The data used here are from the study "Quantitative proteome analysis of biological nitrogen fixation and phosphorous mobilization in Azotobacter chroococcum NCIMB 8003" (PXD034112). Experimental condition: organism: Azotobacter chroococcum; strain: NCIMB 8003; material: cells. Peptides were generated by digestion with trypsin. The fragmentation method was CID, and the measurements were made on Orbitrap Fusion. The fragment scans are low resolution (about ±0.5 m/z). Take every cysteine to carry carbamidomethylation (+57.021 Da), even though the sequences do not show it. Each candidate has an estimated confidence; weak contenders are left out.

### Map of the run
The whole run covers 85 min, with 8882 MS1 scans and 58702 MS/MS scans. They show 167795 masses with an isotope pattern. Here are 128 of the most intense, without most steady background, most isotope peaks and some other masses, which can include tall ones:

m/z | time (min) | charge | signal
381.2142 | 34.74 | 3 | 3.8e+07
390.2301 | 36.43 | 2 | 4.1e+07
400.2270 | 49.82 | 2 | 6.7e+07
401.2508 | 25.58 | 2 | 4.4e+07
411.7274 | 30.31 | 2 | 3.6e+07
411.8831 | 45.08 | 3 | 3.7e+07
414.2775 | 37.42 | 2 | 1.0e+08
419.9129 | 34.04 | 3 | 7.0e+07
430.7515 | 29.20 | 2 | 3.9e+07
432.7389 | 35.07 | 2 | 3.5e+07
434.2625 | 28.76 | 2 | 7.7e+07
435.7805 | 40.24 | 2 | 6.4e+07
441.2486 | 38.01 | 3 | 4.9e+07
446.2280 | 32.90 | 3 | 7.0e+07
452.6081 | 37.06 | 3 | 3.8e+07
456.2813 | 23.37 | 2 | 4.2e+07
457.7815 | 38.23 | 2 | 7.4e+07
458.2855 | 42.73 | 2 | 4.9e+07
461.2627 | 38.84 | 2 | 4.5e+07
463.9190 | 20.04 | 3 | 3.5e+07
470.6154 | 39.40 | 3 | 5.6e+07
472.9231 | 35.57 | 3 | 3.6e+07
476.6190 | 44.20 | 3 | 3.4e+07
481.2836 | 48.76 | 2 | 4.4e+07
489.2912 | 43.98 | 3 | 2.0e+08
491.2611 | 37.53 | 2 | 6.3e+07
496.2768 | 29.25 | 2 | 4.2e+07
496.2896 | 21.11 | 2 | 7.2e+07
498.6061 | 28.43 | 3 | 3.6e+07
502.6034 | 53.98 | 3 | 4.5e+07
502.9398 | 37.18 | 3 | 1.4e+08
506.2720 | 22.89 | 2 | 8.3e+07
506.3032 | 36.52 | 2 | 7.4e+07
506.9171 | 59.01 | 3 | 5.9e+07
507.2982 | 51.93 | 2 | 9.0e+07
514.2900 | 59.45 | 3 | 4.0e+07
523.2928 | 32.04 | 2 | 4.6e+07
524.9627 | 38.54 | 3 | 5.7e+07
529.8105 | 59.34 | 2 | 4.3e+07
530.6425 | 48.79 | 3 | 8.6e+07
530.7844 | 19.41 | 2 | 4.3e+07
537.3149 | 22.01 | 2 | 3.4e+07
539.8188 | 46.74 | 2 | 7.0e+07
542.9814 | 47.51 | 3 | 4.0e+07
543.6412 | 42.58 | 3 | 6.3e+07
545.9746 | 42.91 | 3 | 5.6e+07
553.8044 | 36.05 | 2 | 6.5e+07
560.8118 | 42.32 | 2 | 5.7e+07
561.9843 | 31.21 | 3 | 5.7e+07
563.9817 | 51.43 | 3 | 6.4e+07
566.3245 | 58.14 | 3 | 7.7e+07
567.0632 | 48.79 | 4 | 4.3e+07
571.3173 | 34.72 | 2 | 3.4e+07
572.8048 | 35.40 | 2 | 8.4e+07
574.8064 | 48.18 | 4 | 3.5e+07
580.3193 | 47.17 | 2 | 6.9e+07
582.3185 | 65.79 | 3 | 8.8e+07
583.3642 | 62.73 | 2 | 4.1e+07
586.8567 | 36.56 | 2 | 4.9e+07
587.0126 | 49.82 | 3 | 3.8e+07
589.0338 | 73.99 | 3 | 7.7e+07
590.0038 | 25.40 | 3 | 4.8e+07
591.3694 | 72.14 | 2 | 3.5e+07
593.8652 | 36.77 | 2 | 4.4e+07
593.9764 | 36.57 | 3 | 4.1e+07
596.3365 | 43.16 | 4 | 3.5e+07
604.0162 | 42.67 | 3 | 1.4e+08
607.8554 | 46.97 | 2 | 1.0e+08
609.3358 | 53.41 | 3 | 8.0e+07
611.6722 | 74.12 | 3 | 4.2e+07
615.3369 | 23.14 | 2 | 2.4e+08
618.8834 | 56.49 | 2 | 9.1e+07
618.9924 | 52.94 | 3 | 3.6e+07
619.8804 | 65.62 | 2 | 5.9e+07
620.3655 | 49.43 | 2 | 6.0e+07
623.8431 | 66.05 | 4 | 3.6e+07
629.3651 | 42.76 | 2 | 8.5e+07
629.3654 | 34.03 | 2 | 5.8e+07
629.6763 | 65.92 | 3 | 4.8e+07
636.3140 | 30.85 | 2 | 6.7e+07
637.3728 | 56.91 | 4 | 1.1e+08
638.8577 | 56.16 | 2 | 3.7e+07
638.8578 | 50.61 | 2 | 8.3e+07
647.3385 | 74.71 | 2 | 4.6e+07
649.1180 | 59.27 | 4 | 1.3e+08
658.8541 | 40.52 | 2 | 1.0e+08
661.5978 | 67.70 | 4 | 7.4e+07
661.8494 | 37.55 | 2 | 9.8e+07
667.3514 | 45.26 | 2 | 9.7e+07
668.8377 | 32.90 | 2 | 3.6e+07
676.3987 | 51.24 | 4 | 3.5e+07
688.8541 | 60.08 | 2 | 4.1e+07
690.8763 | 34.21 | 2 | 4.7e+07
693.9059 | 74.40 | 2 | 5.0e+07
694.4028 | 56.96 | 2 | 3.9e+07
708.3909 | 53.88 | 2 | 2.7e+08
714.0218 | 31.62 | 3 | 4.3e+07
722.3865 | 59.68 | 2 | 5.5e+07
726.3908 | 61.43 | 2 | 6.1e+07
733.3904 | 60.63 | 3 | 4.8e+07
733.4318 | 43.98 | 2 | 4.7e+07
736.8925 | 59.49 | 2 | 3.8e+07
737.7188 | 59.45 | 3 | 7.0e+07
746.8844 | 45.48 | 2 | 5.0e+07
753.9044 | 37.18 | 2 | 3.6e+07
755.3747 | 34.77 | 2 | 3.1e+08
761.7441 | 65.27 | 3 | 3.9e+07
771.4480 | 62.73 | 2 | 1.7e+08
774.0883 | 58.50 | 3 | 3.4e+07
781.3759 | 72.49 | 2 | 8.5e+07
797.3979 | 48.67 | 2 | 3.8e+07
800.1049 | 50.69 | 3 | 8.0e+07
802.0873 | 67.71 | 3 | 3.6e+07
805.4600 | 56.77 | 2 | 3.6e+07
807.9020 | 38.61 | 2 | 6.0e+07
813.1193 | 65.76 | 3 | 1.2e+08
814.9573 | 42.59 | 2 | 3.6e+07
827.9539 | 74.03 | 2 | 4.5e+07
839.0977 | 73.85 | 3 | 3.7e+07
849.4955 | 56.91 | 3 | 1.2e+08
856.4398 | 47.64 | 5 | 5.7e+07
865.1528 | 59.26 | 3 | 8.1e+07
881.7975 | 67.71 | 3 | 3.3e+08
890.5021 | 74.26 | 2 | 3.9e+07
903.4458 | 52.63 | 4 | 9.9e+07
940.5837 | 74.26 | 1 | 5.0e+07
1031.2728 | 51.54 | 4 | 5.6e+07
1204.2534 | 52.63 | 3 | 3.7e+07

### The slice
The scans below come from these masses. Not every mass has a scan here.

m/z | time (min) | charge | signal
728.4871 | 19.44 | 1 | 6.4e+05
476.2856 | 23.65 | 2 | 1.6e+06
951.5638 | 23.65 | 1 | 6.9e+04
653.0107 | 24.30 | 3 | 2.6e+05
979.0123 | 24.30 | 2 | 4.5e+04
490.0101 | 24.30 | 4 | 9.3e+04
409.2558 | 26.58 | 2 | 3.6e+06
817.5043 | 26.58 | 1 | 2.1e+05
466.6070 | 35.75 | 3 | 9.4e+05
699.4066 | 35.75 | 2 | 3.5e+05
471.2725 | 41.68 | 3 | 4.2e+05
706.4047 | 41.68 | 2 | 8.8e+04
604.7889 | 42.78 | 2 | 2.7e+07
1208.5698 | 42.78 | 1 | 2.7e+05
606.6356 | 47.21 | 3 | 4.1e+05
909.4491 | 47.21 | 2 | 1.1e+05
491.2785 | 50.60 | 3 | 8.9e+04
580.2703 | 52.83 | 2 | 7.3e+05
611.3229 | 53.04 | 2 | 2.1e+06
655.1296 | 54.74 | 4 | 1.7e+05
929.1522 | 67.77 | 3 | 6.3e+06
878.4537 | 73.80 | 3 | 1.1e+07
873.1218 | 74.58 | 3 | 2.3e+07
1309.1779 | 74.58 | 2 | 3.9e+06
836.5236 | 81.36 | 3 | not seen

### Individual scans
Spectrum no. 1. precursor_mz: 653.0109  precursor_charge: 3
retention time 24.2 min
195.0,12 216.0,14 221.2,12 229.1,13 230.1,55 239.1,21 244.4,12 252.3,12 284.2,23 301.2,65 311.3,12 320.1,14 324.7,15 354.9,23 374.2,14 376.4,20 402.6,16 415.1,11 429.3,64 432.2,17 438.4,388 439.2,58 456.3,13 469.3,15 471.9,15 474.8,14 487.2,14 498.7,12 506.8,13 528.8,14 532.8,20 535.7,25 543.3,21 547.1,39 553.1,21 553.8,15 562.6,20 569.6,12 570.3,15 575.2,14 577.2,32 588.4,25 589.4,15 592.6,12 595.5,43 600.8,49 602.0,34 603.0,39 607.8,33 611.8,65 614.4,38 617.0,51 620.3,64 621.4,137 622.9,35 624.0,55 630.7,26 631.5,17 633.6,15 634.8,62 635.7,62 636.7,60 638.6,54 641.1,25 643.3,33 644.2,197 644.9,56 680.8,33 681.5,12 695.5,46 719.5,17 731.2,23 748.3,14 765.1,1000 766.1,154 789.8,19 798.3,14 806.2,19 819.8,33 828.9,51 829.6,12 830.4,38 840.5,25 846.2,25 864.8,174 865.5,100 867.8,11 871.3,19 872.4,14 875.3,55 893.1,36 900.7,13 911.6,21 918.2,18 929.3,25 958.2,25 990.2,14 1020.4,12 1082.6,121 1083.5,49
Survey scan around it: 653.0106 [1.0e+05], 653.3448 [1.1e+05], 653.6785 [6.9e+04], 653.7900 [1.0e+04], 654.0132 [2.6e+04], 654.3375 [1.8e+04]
Interpretation: TQAKPATTAPDARPAMSSR
Match confidence: very likely, 95%
Assignments:
mz,ion
230.1,b(2)
301.2,b(3)
429.3,b(4)
438.4,y(8) 2+
621.4,y(12)-H2O 2+
765.1,y(15) 2+
828.9,y(16) 2+
864.8,y(17) 2+
1082.6,b(11)
1083.5,b(11) isotope

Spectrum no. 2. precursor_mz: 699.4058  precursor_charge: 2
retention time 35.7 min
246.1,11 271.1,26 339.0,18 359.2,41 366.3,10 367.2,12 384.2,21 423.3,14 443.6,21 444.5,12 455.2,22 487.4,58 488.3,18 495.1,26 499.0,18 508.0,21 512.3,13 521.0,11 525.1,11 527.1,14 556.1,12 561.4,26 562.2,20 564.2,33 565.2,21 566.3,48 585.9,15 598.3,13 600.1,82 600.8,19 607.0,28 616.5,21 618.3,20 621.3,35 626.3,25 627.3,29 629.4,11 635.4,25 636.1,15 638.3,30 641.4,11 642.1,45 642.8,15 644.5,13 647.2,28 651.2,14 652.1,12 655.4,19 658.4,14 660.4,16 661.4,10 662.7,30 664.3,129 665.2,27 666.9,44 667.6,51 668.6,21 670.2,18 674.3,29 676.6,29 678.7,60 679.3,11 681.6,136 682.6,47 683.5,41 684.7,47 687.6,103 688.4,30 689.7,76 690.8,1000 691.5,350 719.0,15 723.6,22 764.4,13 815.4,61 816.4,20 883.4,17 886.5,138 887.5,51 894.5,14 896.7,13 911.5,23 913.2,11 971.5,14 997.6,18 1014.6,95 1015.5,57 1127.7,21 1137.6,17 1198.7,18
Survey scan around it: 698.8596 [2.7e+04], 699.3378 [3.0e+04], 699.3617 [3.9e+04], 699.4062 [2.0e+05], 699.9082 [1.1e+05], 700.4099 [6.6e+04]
Interpretation: QAALQAQAEKLAR
Match confidence: near certain, 99%
Assignments:
mz,ion
271.1,b(3)
359.2,y(3)
384.2,b(4)
487.4,y(4)
488.3,y(4) isotope
566.3,b(6)-NH3
600.1,y(11) 2+
616.5,y(5)
635.4,y(12) 2+
687.6,y(6)
690.8,precursor-H2O 2+
815.4,y(7)
816.4,y(7) isotope
886.5,y(8)
887.5,y(8) isotope
911.5,b(9)
1014.6,y(9)
1015.5,y(9) isotope
1127.7,y(10)

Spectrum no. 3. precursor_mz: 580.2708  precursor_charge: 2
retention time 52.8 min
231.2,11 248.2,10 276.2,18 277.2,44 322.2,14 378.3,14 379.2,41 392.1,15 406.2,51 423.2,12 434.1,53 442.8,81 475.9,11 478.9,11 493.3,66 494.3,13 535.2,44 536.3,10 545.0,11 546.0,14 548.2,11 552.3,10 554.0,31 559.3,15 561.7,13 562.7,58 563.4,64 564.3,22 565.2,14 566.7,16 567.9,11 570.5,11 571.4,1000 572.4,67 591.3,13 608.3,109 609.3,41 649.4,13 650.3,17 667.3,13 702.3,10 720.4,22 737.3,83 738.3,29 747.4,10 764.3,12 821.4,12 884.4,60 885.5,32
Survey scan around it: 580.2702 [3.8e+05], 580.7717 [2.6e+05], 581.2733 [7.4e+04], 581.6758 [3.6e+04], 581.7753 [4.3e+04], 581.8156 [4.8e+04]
Interpretation: QFFEDNGFR
Match confidence: near certain, 99%
Assignments:
mz,ion
379.2,y(3)
406.2,b(3)-NH3
442.8,y(7) 2+
493.3,y(4)
494.3,y(4) isotope
535.2,b(4)-NH3
536.3,b(4)-NH3 isotope
571.4,precursor-H2O 2+
608.3,y(5)
609.3,y(5) isotope
720.4,y(6)-NH3
737.3,y(6)
738.3,y(6) isotope
884.4,y(7)
885.5,y(7) isotope

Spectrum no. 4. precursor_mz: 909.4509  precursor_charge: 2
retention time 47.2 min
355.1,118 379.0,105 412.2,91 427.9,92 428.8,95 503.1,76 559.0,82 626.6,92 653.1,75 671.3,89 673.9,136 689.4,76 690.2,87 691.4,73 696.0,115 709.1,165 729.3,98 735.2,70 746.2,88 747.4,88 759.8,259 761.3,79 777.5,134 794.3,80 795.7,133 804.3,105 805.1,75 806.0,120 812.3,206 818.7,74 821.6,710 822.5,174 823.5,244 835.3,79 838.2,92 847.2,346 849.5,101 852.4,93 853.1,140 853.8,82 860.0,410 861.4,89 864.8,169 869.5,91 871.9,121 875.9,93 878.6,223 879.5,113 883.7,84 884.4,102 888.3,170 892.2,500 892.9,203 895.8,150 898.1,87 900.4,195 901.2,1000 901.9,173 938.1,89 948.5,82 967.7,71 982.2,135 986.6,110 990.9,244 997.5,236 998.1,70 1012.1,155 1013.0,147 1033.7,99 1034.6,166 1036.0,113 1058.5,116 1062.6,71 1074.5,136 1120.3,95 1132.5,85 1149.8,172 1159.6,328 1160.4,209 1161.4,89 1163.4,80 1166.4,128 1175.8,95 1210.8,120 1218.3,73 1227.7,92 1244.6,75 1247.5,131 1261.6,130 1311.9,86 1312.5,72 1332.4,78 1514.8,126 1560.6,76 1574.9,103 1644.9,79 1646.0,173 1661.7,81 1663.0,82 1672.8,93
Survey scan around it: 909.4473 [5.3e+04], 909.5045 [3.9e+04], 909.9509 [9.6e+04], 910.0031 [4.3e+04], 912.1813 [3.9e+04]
Interpretation: RMGYTVIPSCSYVER
Match confidence: near certain, 99%
Assignments:
mz,ion
821.6,b(7)
822.5,b(7) isotope
997.5,y(8)
1514.8,b(13)
1644.9,y(14)-NH3
1661.7,y(14)

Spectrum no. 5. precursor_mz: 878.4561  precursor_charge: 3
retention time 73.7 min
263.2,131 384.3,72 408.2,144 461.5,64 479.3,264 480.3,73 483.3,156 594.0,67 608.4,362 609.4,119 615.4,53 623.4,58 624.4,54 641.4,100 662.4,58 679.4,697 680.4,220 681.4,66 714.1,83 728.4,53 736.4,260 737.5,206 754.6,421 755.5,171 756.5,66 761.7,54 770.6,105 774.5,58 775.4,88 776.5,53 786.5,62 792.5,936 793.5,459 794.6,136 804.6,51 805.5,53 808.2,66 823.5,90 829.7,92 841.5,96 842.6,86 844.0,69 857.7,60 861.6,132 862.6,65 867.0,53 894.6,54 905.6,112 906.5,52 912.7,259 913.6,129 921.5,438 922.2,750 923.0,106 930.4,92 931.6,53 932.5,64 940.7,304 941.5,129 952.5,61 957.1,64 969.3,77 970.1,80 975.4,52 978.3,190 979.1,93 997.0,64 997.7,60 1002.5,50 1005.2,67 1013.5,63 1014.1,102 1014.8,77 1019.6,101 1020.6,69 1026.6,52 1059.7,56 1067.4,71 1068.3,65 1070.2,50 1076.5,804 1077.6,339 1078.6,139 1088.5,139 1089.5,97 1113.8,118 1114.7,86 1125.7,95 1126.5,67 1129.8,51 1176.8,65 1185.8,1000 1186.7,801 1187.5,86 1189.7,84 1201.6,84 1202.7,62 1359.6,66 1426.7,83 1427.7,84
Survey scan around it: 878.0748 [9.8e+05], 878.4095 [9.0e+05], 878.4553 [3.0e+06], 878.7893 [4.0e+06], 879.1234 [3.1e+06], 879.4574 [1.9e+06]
Interpretation: AIAQVGTISANSDESIGNIIAEAM(ox)NK
Match confidence: near certain, 99%
Assignments:
mz,ion
384.3,b(4)
408.2,y(3)
479.3,y(4)
480.3,y(4) isotope
483.3,b(5)
608.4,y(5)
609.4,y(5) isotope
623.4,b(7)-H2O
641.4,b(7)
662.4,y(6)-NH3
679.4,y(6)
680.4,y(6) isotope
714.1,b(15)-H2O 2+
736.4,b(8)-H2O
754.6,b(8)
755.5,b(8) isotope
770.6,b(16)-H2O 2+
774.5,y(7)-H2O
775.4,y(7)-NH3
776.5,y(7)-NH3 isotope
792.5,y(7)
793.5,y(7) isotope
804.6,y(15) 2+
808.2,b(17) 2+
823.5,b(9)-H2O
841.5,b(9)
861.6,y(16) 2+
894.6,b(10)-H2O
905.6,y(8)
906.5,y(8) isotope
912.7,b(19)-H2O 2+ or b(10)
921.5,b(19) 2+
940.7,y(18) 2+
978.3,b(20) 2+
1019.6,y(9)
1020.6,y(9) isotope
1026.6,b(11)
1059.7,y(10)-NH3
1076.5,y(10)
1077.6,y(10) isotope
1113.8,b(23) 2+ or b(12)
1125.7,y(22) 2+
1189.7,y(11)
1426.7,b(15)-H2O

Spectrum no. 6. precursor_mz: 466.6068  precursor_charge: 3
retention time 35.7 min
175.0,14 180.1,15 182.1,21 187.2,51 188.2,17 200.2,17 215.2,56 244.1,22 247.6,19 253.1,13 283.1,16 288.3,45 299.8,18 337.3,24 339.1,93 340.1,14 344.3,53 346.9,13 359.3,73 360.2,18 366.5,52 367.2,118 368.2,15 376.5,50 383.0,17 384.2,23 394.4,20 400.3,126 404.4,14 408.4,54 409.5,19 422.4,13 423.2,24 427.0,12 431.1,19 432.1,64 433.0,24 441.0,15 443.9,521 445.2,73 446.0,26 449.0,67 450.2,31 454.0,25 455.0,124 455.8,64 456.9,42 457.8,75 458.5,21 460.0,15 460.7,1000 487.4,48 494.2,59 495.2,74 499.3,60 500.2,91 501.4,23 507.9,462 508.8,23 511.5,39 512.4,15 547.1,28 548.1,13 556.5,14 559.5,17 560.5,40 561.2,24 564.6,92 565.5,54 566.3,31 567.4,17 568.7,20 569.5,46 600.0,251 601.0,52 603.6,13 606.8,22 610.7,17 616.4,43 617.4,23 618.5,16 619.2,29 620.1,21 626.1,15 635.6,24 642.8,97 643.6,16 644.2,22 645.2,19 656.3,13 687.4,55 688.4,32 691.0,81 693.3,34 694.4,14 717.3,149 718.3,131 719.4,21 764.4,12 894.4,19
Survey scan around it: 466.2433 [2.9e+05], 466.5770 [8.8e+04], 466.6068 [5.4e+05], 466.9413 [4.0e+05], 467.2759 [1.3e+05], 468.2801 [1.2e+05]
Same neutral mass as scan 2, at another charge and at about the same time. Shared peaks include scan 2's b(4), y(3), y(4), y(5), y(6) and y(11) 2+.
Interpretation: QAALQAQAEKLAR
Match confidence: near certain, 99%
Assignments:
mz,ion
182.1,b(2)-H2O
339.1,y(9) 3+
344.3,y(6) 2+
359.3,y(3)
360.2,y(3) isotope
367.2,b(4)-NH3
368.2,b(4)-NH3 isotope
384.2,b(4)
408.4,y(7) 2+
443.9,y(8) 2+
460.7,precursor-H2O 3+
487.4,y(4)
494.2,b(5)-H2O
507.9,y(9) 2+
564.6,y(10) 2+
600.0,y(11) 2+
616.4,y(5)
617.4,y(5) isotope
687.4,y(6)
688.4,y(6) isotope

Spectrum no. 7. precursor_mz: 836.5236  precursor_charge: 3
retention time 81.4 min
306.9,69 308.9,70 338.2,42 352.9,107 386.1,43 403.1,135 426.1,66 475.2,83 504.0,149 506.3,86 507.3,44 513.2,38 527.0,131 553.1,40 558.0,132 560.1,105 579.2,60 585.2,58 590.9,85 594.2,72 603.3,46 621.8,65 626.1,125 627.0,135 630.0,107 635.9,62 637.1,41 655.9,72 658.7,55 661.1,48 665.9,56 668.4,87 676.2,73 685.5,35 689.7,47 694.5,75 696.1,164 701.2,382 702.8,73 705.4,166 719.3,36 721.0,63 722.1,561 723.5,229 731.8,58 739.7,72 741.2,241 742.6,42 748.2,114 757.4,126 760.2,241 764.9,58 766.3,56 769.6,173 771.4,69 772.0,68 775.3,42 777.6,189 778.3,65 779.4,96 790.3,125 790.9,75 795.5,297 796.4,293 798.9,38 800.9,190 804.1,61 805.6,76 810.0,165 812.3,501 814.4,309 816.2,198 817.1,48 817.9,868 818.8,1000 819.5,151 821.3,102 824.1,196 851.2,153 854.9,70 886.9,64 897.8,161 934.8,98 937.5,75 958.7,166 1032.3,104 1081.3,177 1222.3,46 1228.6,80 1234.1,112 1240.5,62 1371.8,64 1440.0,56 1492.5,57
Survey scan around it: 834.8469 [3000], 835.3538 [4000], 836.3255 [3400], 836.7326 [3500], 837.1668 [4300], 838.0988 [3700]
Interpretation: none found

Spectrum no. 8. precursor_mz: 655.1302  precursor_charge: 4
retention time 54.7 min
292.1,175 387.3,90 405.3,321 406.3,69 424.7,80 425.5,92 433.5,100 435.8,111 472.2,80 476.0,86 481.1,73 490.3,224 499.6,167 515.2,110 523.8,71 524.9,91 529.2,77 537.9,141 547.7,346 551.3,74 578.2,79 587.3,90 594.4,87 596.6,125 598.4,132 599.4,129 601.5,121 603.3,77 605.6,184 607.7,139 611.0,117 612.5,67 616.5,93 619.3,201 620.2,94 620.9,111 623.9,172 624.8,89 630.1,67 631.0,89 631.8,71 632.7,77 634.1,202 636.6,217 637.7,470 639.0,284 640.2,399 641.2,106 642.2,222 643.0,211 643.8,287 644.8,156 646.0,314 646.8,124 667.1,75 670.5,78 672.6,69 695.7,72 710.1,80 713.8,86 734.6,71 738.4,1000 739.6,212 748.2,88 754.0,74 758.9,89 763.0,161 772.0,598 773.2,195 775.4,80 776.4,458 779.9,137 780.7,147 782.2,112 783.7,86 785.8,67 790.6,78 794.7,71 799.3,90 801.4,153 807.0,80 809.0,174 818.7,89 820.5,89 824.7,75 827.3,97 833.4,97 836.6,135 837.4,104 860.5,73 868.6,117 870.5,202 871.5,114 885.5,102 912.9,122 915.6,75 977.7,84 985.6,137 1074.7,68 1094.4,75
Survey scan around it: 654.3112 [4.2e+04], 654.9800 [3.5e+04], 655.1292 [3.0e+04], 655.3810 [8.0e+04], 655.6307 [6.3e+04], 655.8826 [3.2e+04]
Interpretation: unidentified

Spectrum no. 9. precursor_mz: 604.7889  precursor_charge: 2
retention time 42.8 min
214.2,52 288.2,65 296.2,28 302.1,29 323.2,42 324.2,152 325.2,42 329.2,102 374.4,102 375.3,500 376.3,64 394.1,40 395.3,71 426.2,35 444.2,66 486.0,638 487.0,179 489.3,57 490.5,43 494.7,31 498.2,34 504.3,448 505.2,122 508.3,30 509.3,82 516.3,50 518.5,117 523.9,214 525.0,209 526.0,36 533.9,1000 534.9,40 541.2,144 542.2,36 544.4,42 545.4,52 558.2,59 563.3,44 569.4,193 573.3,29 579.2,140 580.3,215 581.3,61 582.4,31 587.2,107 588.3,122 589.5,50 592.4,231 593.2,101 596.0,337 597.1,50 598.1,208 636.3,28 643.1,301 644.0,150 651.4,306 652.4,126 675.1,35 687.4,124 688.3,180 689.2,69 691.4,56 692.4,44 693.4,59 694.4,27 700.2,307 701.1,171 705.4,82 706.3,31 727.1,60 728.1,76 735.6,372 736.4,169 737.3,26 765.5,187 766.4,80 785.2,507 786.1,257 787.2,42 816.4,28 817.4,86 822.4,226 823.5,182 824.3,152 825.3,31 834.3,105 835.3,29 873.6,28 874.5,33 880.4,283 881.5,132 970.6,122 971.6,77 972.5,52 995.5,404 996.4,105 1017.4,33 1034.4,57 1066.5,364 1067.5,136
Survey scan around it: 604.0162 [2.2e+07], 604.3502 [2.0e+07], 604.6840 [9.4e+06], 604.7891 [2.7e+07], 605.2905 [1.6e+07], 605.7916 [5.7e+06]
Interpretation: AAADDNFESLR
Match confidence: near certain, 99%
Assignments:
mz,ion
214.2,b(3)
288.2,y(2)
329.2,b(4)
375.3,y(3)
376.3,y(3) isotope
426.2,b(5)-H2O
444.2,b(5)
498.2,y(8) 2+
504.3,y(4)
505.2,y(4) isotope
533.9,y(9) 2+
541.2,b(6)-NH3
542.2,b(6)-NH3 isotope
558.2,b(6)
569.4,y(10) 2+
596.0,precursor-H2O 2+
651.4,y(5)
652.4,y(5) isotope
688.3,b(7)-NH3
689.2,b(7)-NH3 isotope
705.4,b(7)
706.3,b(7) isotope
765.5,y(6)
766.4,y(6) isotope
816.4,b(8)-H2O
817.4,b(8)-NH3
834.3,b(8)
835.3,b(8) isotope
880.4,y(7)
881.5,y(7) isotope
995.5,y(8)
996.4,y(8) isotope
1017.4,b(10)-NH3
1034.4,b(10)
1066.5,y(9)
1067.5,y(9) isotope

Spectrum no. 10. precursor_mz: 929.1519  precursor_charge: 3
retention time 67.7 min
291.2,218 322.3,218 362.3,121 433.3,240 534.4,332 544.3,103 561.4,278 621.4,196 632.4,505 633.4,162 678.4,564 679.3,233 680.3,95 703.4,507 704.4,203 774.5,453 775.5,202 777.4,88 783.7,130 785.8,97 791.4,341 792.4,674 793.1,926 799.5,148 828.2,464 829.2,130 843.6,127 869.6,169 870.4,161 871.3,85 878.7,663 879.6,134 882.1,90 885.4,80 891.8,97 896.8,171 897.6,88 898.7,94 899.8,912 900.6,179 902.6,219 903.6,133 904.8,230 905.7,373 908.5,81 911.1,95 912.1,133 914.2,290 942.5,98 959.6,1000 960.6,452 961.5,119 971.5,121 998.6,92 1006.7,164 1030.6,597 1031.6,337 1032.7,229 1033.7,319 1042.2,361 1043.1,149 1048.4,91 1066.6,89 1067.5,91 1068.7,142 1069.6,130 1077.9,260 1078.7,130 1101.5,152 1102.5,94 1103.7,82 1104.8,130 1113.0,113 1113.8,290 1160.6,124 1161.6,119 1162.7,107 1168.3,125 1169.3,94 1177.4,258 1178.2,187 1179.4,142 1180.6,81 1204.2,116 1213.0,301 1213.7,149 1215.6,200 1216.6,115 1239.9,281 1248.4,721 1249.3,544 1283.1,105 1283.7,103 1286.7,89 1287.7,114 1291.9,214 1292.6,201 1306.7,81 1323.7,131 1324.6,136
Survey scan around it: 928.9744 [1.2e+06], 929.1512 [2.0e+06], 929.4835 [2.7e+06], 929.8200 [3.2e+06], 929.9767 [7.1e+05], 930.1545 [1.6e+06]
Interpretation: AAKQASEITASGIEAAANAAGQAAAQAASGK
Match confidence: near certain, 99%
Assignments:
mz,ion
291.2,y(3)
362.3,y(4)
433.3,y(5)
561.4,y(6)
632.4,y(7)
633.4,y(7) isotope
703.4,y(8)
704.4,y(8) isotope
774.5,y(9)
775.5,y(9) isotope
799.5,b(8)
878.7,b(19) 2+
902.6,y(10)
903.6,y(10) isotope
914.2,b(20) 2+
942.5,b(21) 2+ or y(11)-NH3
959.6,y(11)
960.6,y(11) isotope
971.5,b(10)
1006.7,b(22) 2+
1030.6,y(12)
1031.6,y(12) isotope
1042.2,b(23) 2+
1101.5,y(13)
1102.5,y(13) isotope
1177.4,b(26) 2+
1213.0,b(27) 2+
1215.6,y(14)
1216.6,y(14) isotope
1248.4,b(28) 2+
1286.7,y(15)
1291.9,b(29) 2+

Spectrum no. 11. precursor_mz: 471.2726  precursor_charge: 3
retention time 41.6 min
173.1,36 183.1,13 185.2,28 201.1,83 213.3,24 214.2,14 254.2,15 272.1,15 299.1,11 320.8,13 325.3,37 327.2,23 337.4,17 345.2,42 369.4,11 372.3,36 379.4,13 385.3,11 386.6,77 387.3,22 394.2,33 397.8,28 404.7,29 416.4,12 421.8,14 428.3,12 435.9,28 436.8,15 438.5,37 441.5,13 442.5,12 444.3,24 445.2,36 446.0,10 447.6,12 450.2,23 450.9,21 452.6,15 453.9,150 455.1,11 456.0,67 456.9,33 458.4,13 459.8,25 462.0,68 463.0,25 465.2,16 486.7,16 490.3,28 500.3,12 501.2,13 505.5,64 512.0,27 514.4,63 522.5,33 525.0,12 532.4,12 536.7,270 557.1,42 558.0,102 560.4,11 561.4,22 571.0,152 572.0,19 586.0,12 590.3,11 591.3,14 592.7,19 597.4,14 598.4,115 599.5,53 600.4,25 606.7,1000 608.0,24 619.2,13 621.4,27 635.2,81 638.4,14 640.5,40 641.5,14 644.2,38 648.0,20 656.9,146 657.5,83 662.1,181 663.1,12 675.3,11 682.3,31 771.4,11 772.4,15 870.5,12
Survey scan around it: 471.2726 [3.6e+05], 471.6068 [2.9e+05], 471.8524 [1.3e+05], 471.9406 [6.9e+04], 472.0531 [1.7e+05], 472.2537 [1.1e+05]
Interpretation: VTALRVPGGASMPR
Match confidence: near certain, 99%
Assignments:
mz,ion
173.1,a(2)
201.1,b(2)
397.8,b(8) 2+
490.3,y(4)
514.4,y(10) 2+
561.4,y(5)
571.0,y(11) 2+ or b(12) 2+
606.7,y(12) 2+
640.5,b(6)
641.5,b(6) isotope
656.9,y(13) 2+

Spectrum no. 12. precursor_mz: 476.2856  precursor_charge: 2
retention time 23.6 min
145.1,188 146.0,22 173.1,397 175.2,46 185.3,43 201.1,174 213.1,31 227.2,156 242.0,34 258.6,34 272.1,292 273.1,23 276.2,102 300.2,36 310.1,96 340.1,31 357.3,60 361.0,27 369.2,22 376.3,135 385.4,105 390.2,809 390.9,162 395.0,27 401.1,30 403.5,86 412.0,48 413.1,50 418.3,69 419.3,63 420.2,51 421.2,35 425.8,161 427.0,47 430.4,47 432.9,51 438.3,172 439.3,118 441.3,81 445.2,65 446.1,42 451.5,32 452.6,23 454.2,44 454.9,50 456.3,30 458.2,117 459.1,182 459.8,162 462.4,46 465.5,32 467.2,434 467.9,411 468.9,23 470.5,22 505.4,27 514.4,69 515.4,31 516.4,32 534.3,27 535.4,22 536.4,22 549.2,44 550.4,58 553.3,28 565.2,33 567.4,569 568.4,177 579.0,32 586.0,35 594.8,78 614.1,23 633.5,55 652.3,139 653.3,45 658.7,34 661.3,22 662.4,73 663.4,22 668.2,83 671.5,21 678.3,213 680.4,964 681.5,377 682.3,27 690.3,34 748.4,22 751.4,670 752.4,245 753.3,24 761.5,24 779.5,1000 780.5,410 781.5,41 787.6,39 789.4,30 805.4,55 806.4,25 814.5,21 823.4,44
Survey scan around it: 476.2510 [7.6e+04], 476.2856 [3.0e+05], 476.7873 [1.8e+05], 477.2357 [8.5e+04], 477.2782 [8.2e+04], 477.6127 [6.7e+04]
Interpretation: TAVIEKYK
Match confidence: near certain, 99%
Assignments:
mz,ion
145.1,a(2)
173.1,b(2)
272.1,b(3)
310.1,y(2)
385.4,b(4)
390.2,y(6) 2+
403.5,b(7) 2+
425.8,y(7) 2+
438.3,y(3)
467.2,precursor-H2O 2+
514.4,b(5)
515.4,b(5) isotope
567.4,y(4)
568.4,y(4) isotope
662.4,y(5)-H2O
680.4,y(5)
681.5,y(5) isotope
761.5,y(6)-H2O
779.5,y(6)
780.5,y(6) isotope
805.4,b(7)
806.4,b(7) isotope

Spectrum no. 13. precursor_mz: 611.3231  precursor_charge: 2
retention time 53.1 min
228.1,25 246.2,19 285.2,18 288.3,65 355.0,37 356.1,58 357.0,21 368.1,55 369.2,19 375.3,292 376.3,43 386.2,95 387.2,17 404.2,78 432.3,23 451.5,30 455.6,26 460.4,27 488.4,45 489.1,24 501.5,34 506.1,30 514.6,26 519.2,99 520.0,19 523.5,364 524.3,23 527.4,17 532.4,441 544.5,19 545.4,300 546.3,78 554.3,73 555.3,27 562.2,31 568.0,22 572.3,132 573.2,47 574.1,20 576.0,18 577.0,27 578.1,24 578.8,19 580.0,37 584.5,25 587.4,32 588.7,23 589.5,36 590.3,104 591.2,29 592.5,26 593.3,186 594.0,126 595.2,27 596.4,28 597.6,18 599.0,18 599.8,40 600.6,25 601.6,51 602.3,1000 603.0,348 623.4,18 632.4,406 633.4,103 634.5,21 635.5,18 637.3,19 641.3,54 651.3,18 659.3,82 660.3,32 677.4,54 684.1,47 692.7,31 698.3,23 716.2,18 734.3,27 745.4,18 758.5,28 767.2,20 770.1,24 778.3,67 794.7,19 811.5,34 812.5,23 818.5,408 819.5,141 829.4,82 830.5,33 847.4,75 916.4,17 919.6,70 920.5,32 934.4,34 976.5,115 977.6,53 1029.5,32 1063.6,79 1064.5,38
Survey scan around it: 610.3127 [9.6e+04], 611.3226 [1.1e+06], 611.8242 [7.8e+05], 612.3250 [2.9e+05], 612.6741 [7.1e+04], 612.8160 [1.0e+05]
Interpretation: SASGTWSGLSLR
Match confidence: near certain, 99%
Assignments:
mz,ion
228.1,b(3)-H2O
288.3,y(2)
375.3,y(3)
386.2,b(5)-H2O
387.2,b(5)-H2O isotope
404.2,b(5)
488.4,y(4)
523.5,y(10)-H2O 2+
532.4,y(10) 2+
545.4,y(5)
546.3,y(5) isotope
572.3,b(6)-H2O
573.2,b(6)-H2O isotope
590.3,b(6)
591.2,b(6) isotope
602.3,precursor-H2O 2+
632.4,y(6)
633.4,y(6) isotope
659.3,b(7)-H2O
660.3,b(7)-H2O isotope
677.4,b(7)
734.3,b(8)
818.5,y(7)
819.5,y(7) isotope
829.4,b(9)-H2O
830.5,b(9)-H2O isotope
847.4,b(9)
919.6,y(8)
920.5,y(8) isotope
934.4,b(10)
976.5,y(9)
977.6,y(9) isotope
1029.5,b(11)-H2O
1063.6,y(10)
1064.5,y(10) isotope

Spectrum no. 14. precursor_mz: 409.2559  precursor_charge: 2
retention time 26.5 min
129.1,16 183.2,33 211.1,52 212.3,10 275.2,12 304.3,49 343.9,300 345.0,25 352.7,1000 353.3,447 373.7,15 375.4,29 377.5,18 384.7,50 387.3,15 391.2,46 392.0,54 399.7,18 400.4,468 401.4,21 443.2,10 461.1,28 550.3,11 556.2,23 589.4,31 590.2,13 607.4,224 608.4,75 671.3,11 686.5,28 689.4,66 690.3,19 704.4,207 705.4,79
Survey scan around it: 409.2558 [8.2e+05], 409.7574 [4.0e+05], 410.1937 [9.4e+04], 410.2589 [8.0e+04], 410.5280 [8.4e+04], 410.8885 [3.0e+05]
Interpretation: IPGFKAGK
Match confidence: near certain, 99%
Assignments:
mz,ion
183.2,a(2)
211.1,b(2)
275.2,y(3)
304.3,y(6) 2+
352.7,y(7) 2+
400.4,precursor-H2O 2+
589.4,y(6)-H2O
607.4,y(6)
608.4,y(6) isotope
686.5,y(7)-H2O
704.4,y(7)
705.4,y(7) isotope

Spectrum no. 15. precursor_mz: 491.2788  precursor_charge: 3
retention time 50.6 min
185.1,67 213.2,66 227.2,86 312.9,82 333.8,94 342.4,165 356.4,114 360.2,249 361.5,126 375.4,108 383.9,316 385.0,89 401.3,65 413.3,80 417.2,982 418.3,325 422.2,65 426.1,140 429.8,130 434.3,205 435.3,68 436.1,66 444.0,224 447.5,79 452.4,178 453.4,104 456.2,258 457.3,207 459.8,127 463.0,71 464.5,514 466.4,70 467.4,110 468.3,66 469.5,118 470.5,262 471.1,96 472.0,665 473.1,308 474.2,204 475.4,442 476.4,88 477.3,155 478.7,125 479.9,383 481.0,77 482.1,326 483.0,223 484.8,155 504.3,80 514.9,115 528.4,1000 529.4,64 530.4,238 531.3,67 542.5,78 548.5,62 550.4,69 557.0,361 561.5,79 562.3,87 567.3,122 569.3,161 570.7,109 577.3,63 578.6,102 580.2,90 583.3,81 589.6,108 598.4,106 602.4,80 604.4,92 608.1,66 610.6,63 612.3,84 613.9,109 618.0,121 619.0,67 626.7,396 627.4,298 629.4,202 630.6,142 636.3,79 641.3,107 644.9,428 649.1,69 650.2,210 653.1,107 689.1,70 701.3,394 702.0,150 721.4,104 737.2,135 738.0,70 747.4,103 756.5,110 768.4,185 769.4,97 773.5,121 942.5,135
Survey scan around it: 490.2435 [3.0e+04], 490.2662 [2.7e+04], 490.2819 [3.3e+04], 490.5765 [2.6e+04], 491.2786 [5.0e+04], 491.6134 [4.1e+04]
Interpretation: LRAEVPFELGGQR
Match confidence: very likely, 90%
Assignments:
mz,ion
333.8,b(6) 2+
360.2,y(3)
417.2,y(4)
418.3,y(4) isotope
452.4,y(8) 2+ or b(4)-H2O
472.0,b(8) 2+
528.4,b(9) 2+
530.4,y(5)
531.3,y(5) isotope
557.0,b(10) 2+
569.3,b(5)
942.5,b(8)

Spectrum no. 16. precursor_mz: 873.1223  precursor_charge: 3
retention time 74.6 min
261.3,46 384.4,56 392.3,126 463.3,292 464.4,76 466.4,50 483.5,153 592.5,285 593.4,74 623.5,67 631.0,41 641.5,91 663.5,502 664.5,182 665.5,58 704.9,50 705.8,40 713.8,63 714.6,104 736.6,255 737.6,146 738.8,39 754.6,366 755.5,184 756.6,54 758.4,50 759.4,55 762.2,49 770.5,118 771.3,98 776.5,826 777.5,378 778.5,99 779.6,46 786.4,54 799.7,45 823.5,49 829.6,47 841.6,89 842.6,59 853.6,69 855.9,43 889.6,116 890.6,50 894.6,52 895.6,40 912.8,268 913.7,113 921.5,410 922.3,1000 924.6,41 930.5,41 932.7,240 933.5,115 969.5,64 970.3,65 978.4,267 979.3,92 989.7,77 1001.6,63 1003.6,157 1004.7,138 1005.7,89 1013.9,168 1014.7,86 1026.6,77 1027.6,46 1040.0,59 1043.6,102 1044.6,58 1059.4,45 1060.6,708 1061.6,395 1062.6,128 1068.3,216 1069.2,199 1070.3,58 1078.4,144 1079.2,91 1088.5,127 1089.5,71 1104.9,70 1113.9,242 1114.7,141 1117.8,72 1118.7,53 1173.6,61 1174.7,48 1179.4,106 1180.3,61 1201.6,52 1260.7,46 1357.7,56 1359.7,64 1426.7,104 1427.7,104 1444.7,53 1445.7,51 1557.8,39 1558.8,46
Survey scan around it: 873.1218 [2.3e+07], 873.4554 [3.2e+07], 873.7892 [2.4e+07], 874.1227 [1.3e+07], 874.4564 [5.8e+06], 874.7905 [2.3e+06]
Compared with scan 5, the neutral mass is about 16.00 Da lighter. The peaks in common include scan 5's b(4), b(5), b(7), b(8), b(9), b(11), b(19) 2+ and b(20) 2+. Moved by the same mass: scan 5's y(3) to 392.3, y(4) to 463.3, y(5) to 592.5, y(6) to 663.5, y(7) to 776.5.
Interpretation: AIAQVGTISANSDESIGNIIAEAMNK
Match confidence: near certain, 99%
Assignments:
mz,ion
261.3,y(2)
384.4,b(4)
392.3,y(3)
463.3,y(4)
464.4,y(4) isotope
466.4,b(5)-NH3
483.5,b(5)
592.5,y(5)
593.4,y(5) isotope
623.5,b(7)-H2O
631.0,y(12) 2+
641.5,b(7)
663.5,y(6)
664.5,y(6) isotope
736.6,b(8)-H2O
737.6,b(8)-H2O isotope
754.6,b(8)
755.5,b(8) isotope
758.4,y(7)-H2O
770.5,b(16)-H2O 2+
776.5,y(7)
777.5,y(7) isotope
823.5,b(9)-H2O
841.6,b(9)
842.6,b(9) isotope
853.6,y(16) 2+
889.6,y(8)
890.6,y(8) isotope
894.6,b(10)-H2O
912.8,b(19)-H2O 2+ or b(10)
921.5,b(19) 2+
932.7,y(18) 2+
978.4,b(20) 2+
1003.6,y(9)
1013.9,b(21) 2+
1026.6,b(11)
1027.6,b(11) isotope
1043.6,y(10)-NH3
1044.6,y(10)-NH3 isotope
1060.6,y(10)
1061.6,y(10) isotope
1068.3,y(21) 2+
1078.4,b(22) 2+
1113.9,b(23) 2+ or b(12)
1117.8,y(22) 2+
1173.6,y(11)
1174.7,y(11) isotope
1179.4,b(24) 2+
1260.7,y(12)
1357.7,b(14)
1426.7,b(15)-H2O
1427.7,b(15)-H2O isotope
1444.7,b(15)
1445.7,b(15) isotope
1557.8,b(16)
1558.8,b(16) isotope

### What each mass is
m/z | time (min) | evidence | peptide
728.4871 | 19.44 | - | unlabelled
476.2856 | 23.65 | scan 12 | TAVIEKYK
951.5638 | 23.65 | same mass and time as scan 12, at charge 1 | TAVIEKYK
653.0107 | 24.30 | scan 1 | TQAKPATTAPDARPAMSSR
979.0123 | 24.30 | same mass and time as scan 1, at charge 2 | TQAKPATTAPDARPAMSSR
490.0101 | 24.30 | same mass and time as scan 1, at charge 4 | TQAKPATTAPDARPAMSSR
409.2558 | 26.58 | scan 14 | IPGFKAGK
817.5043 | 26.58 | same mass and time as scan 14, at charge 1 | IPGFKAGK
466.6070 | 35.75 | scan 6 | QAALQAQAEKLAR
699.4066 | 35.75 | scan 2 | QAALQAQAEKLAR
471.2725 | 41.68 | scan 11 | VTALRVPGGASMPR
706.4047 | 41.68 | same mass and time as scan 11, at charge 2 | VTALRVPGGASMPR
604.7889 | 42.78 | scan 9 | AAADDNFESLR
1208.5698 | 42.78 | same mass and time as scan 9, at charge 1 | AAADDNFESLR
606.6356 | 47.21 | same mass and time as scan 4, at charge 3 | RMGYTVIPSCSYVER
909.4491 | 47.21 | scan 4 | RMGYTVIPSCSYVER
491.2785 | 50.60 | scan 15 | LRAEVPFELGGQR
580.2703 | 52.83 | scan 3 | QFFEDNGFR
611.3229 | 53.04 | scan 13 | SASGTWSGLSLR
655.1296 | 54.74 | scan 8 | unlabelled
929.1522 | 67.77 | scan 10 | AAKQASEITASGIEAAANAAGQAAAQAASGK
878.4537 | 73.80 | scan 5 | AIAQVGTISANSDESIGNIIAEAM(ox)NK
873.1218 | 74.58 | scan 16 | AIAQVGTISANSDESIGNIIAEAMNK
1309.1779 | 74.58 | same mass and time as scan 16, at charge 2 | AIAQVGTISANSDESIGNIIAEAMNK
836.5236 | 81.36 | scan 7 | unlabelled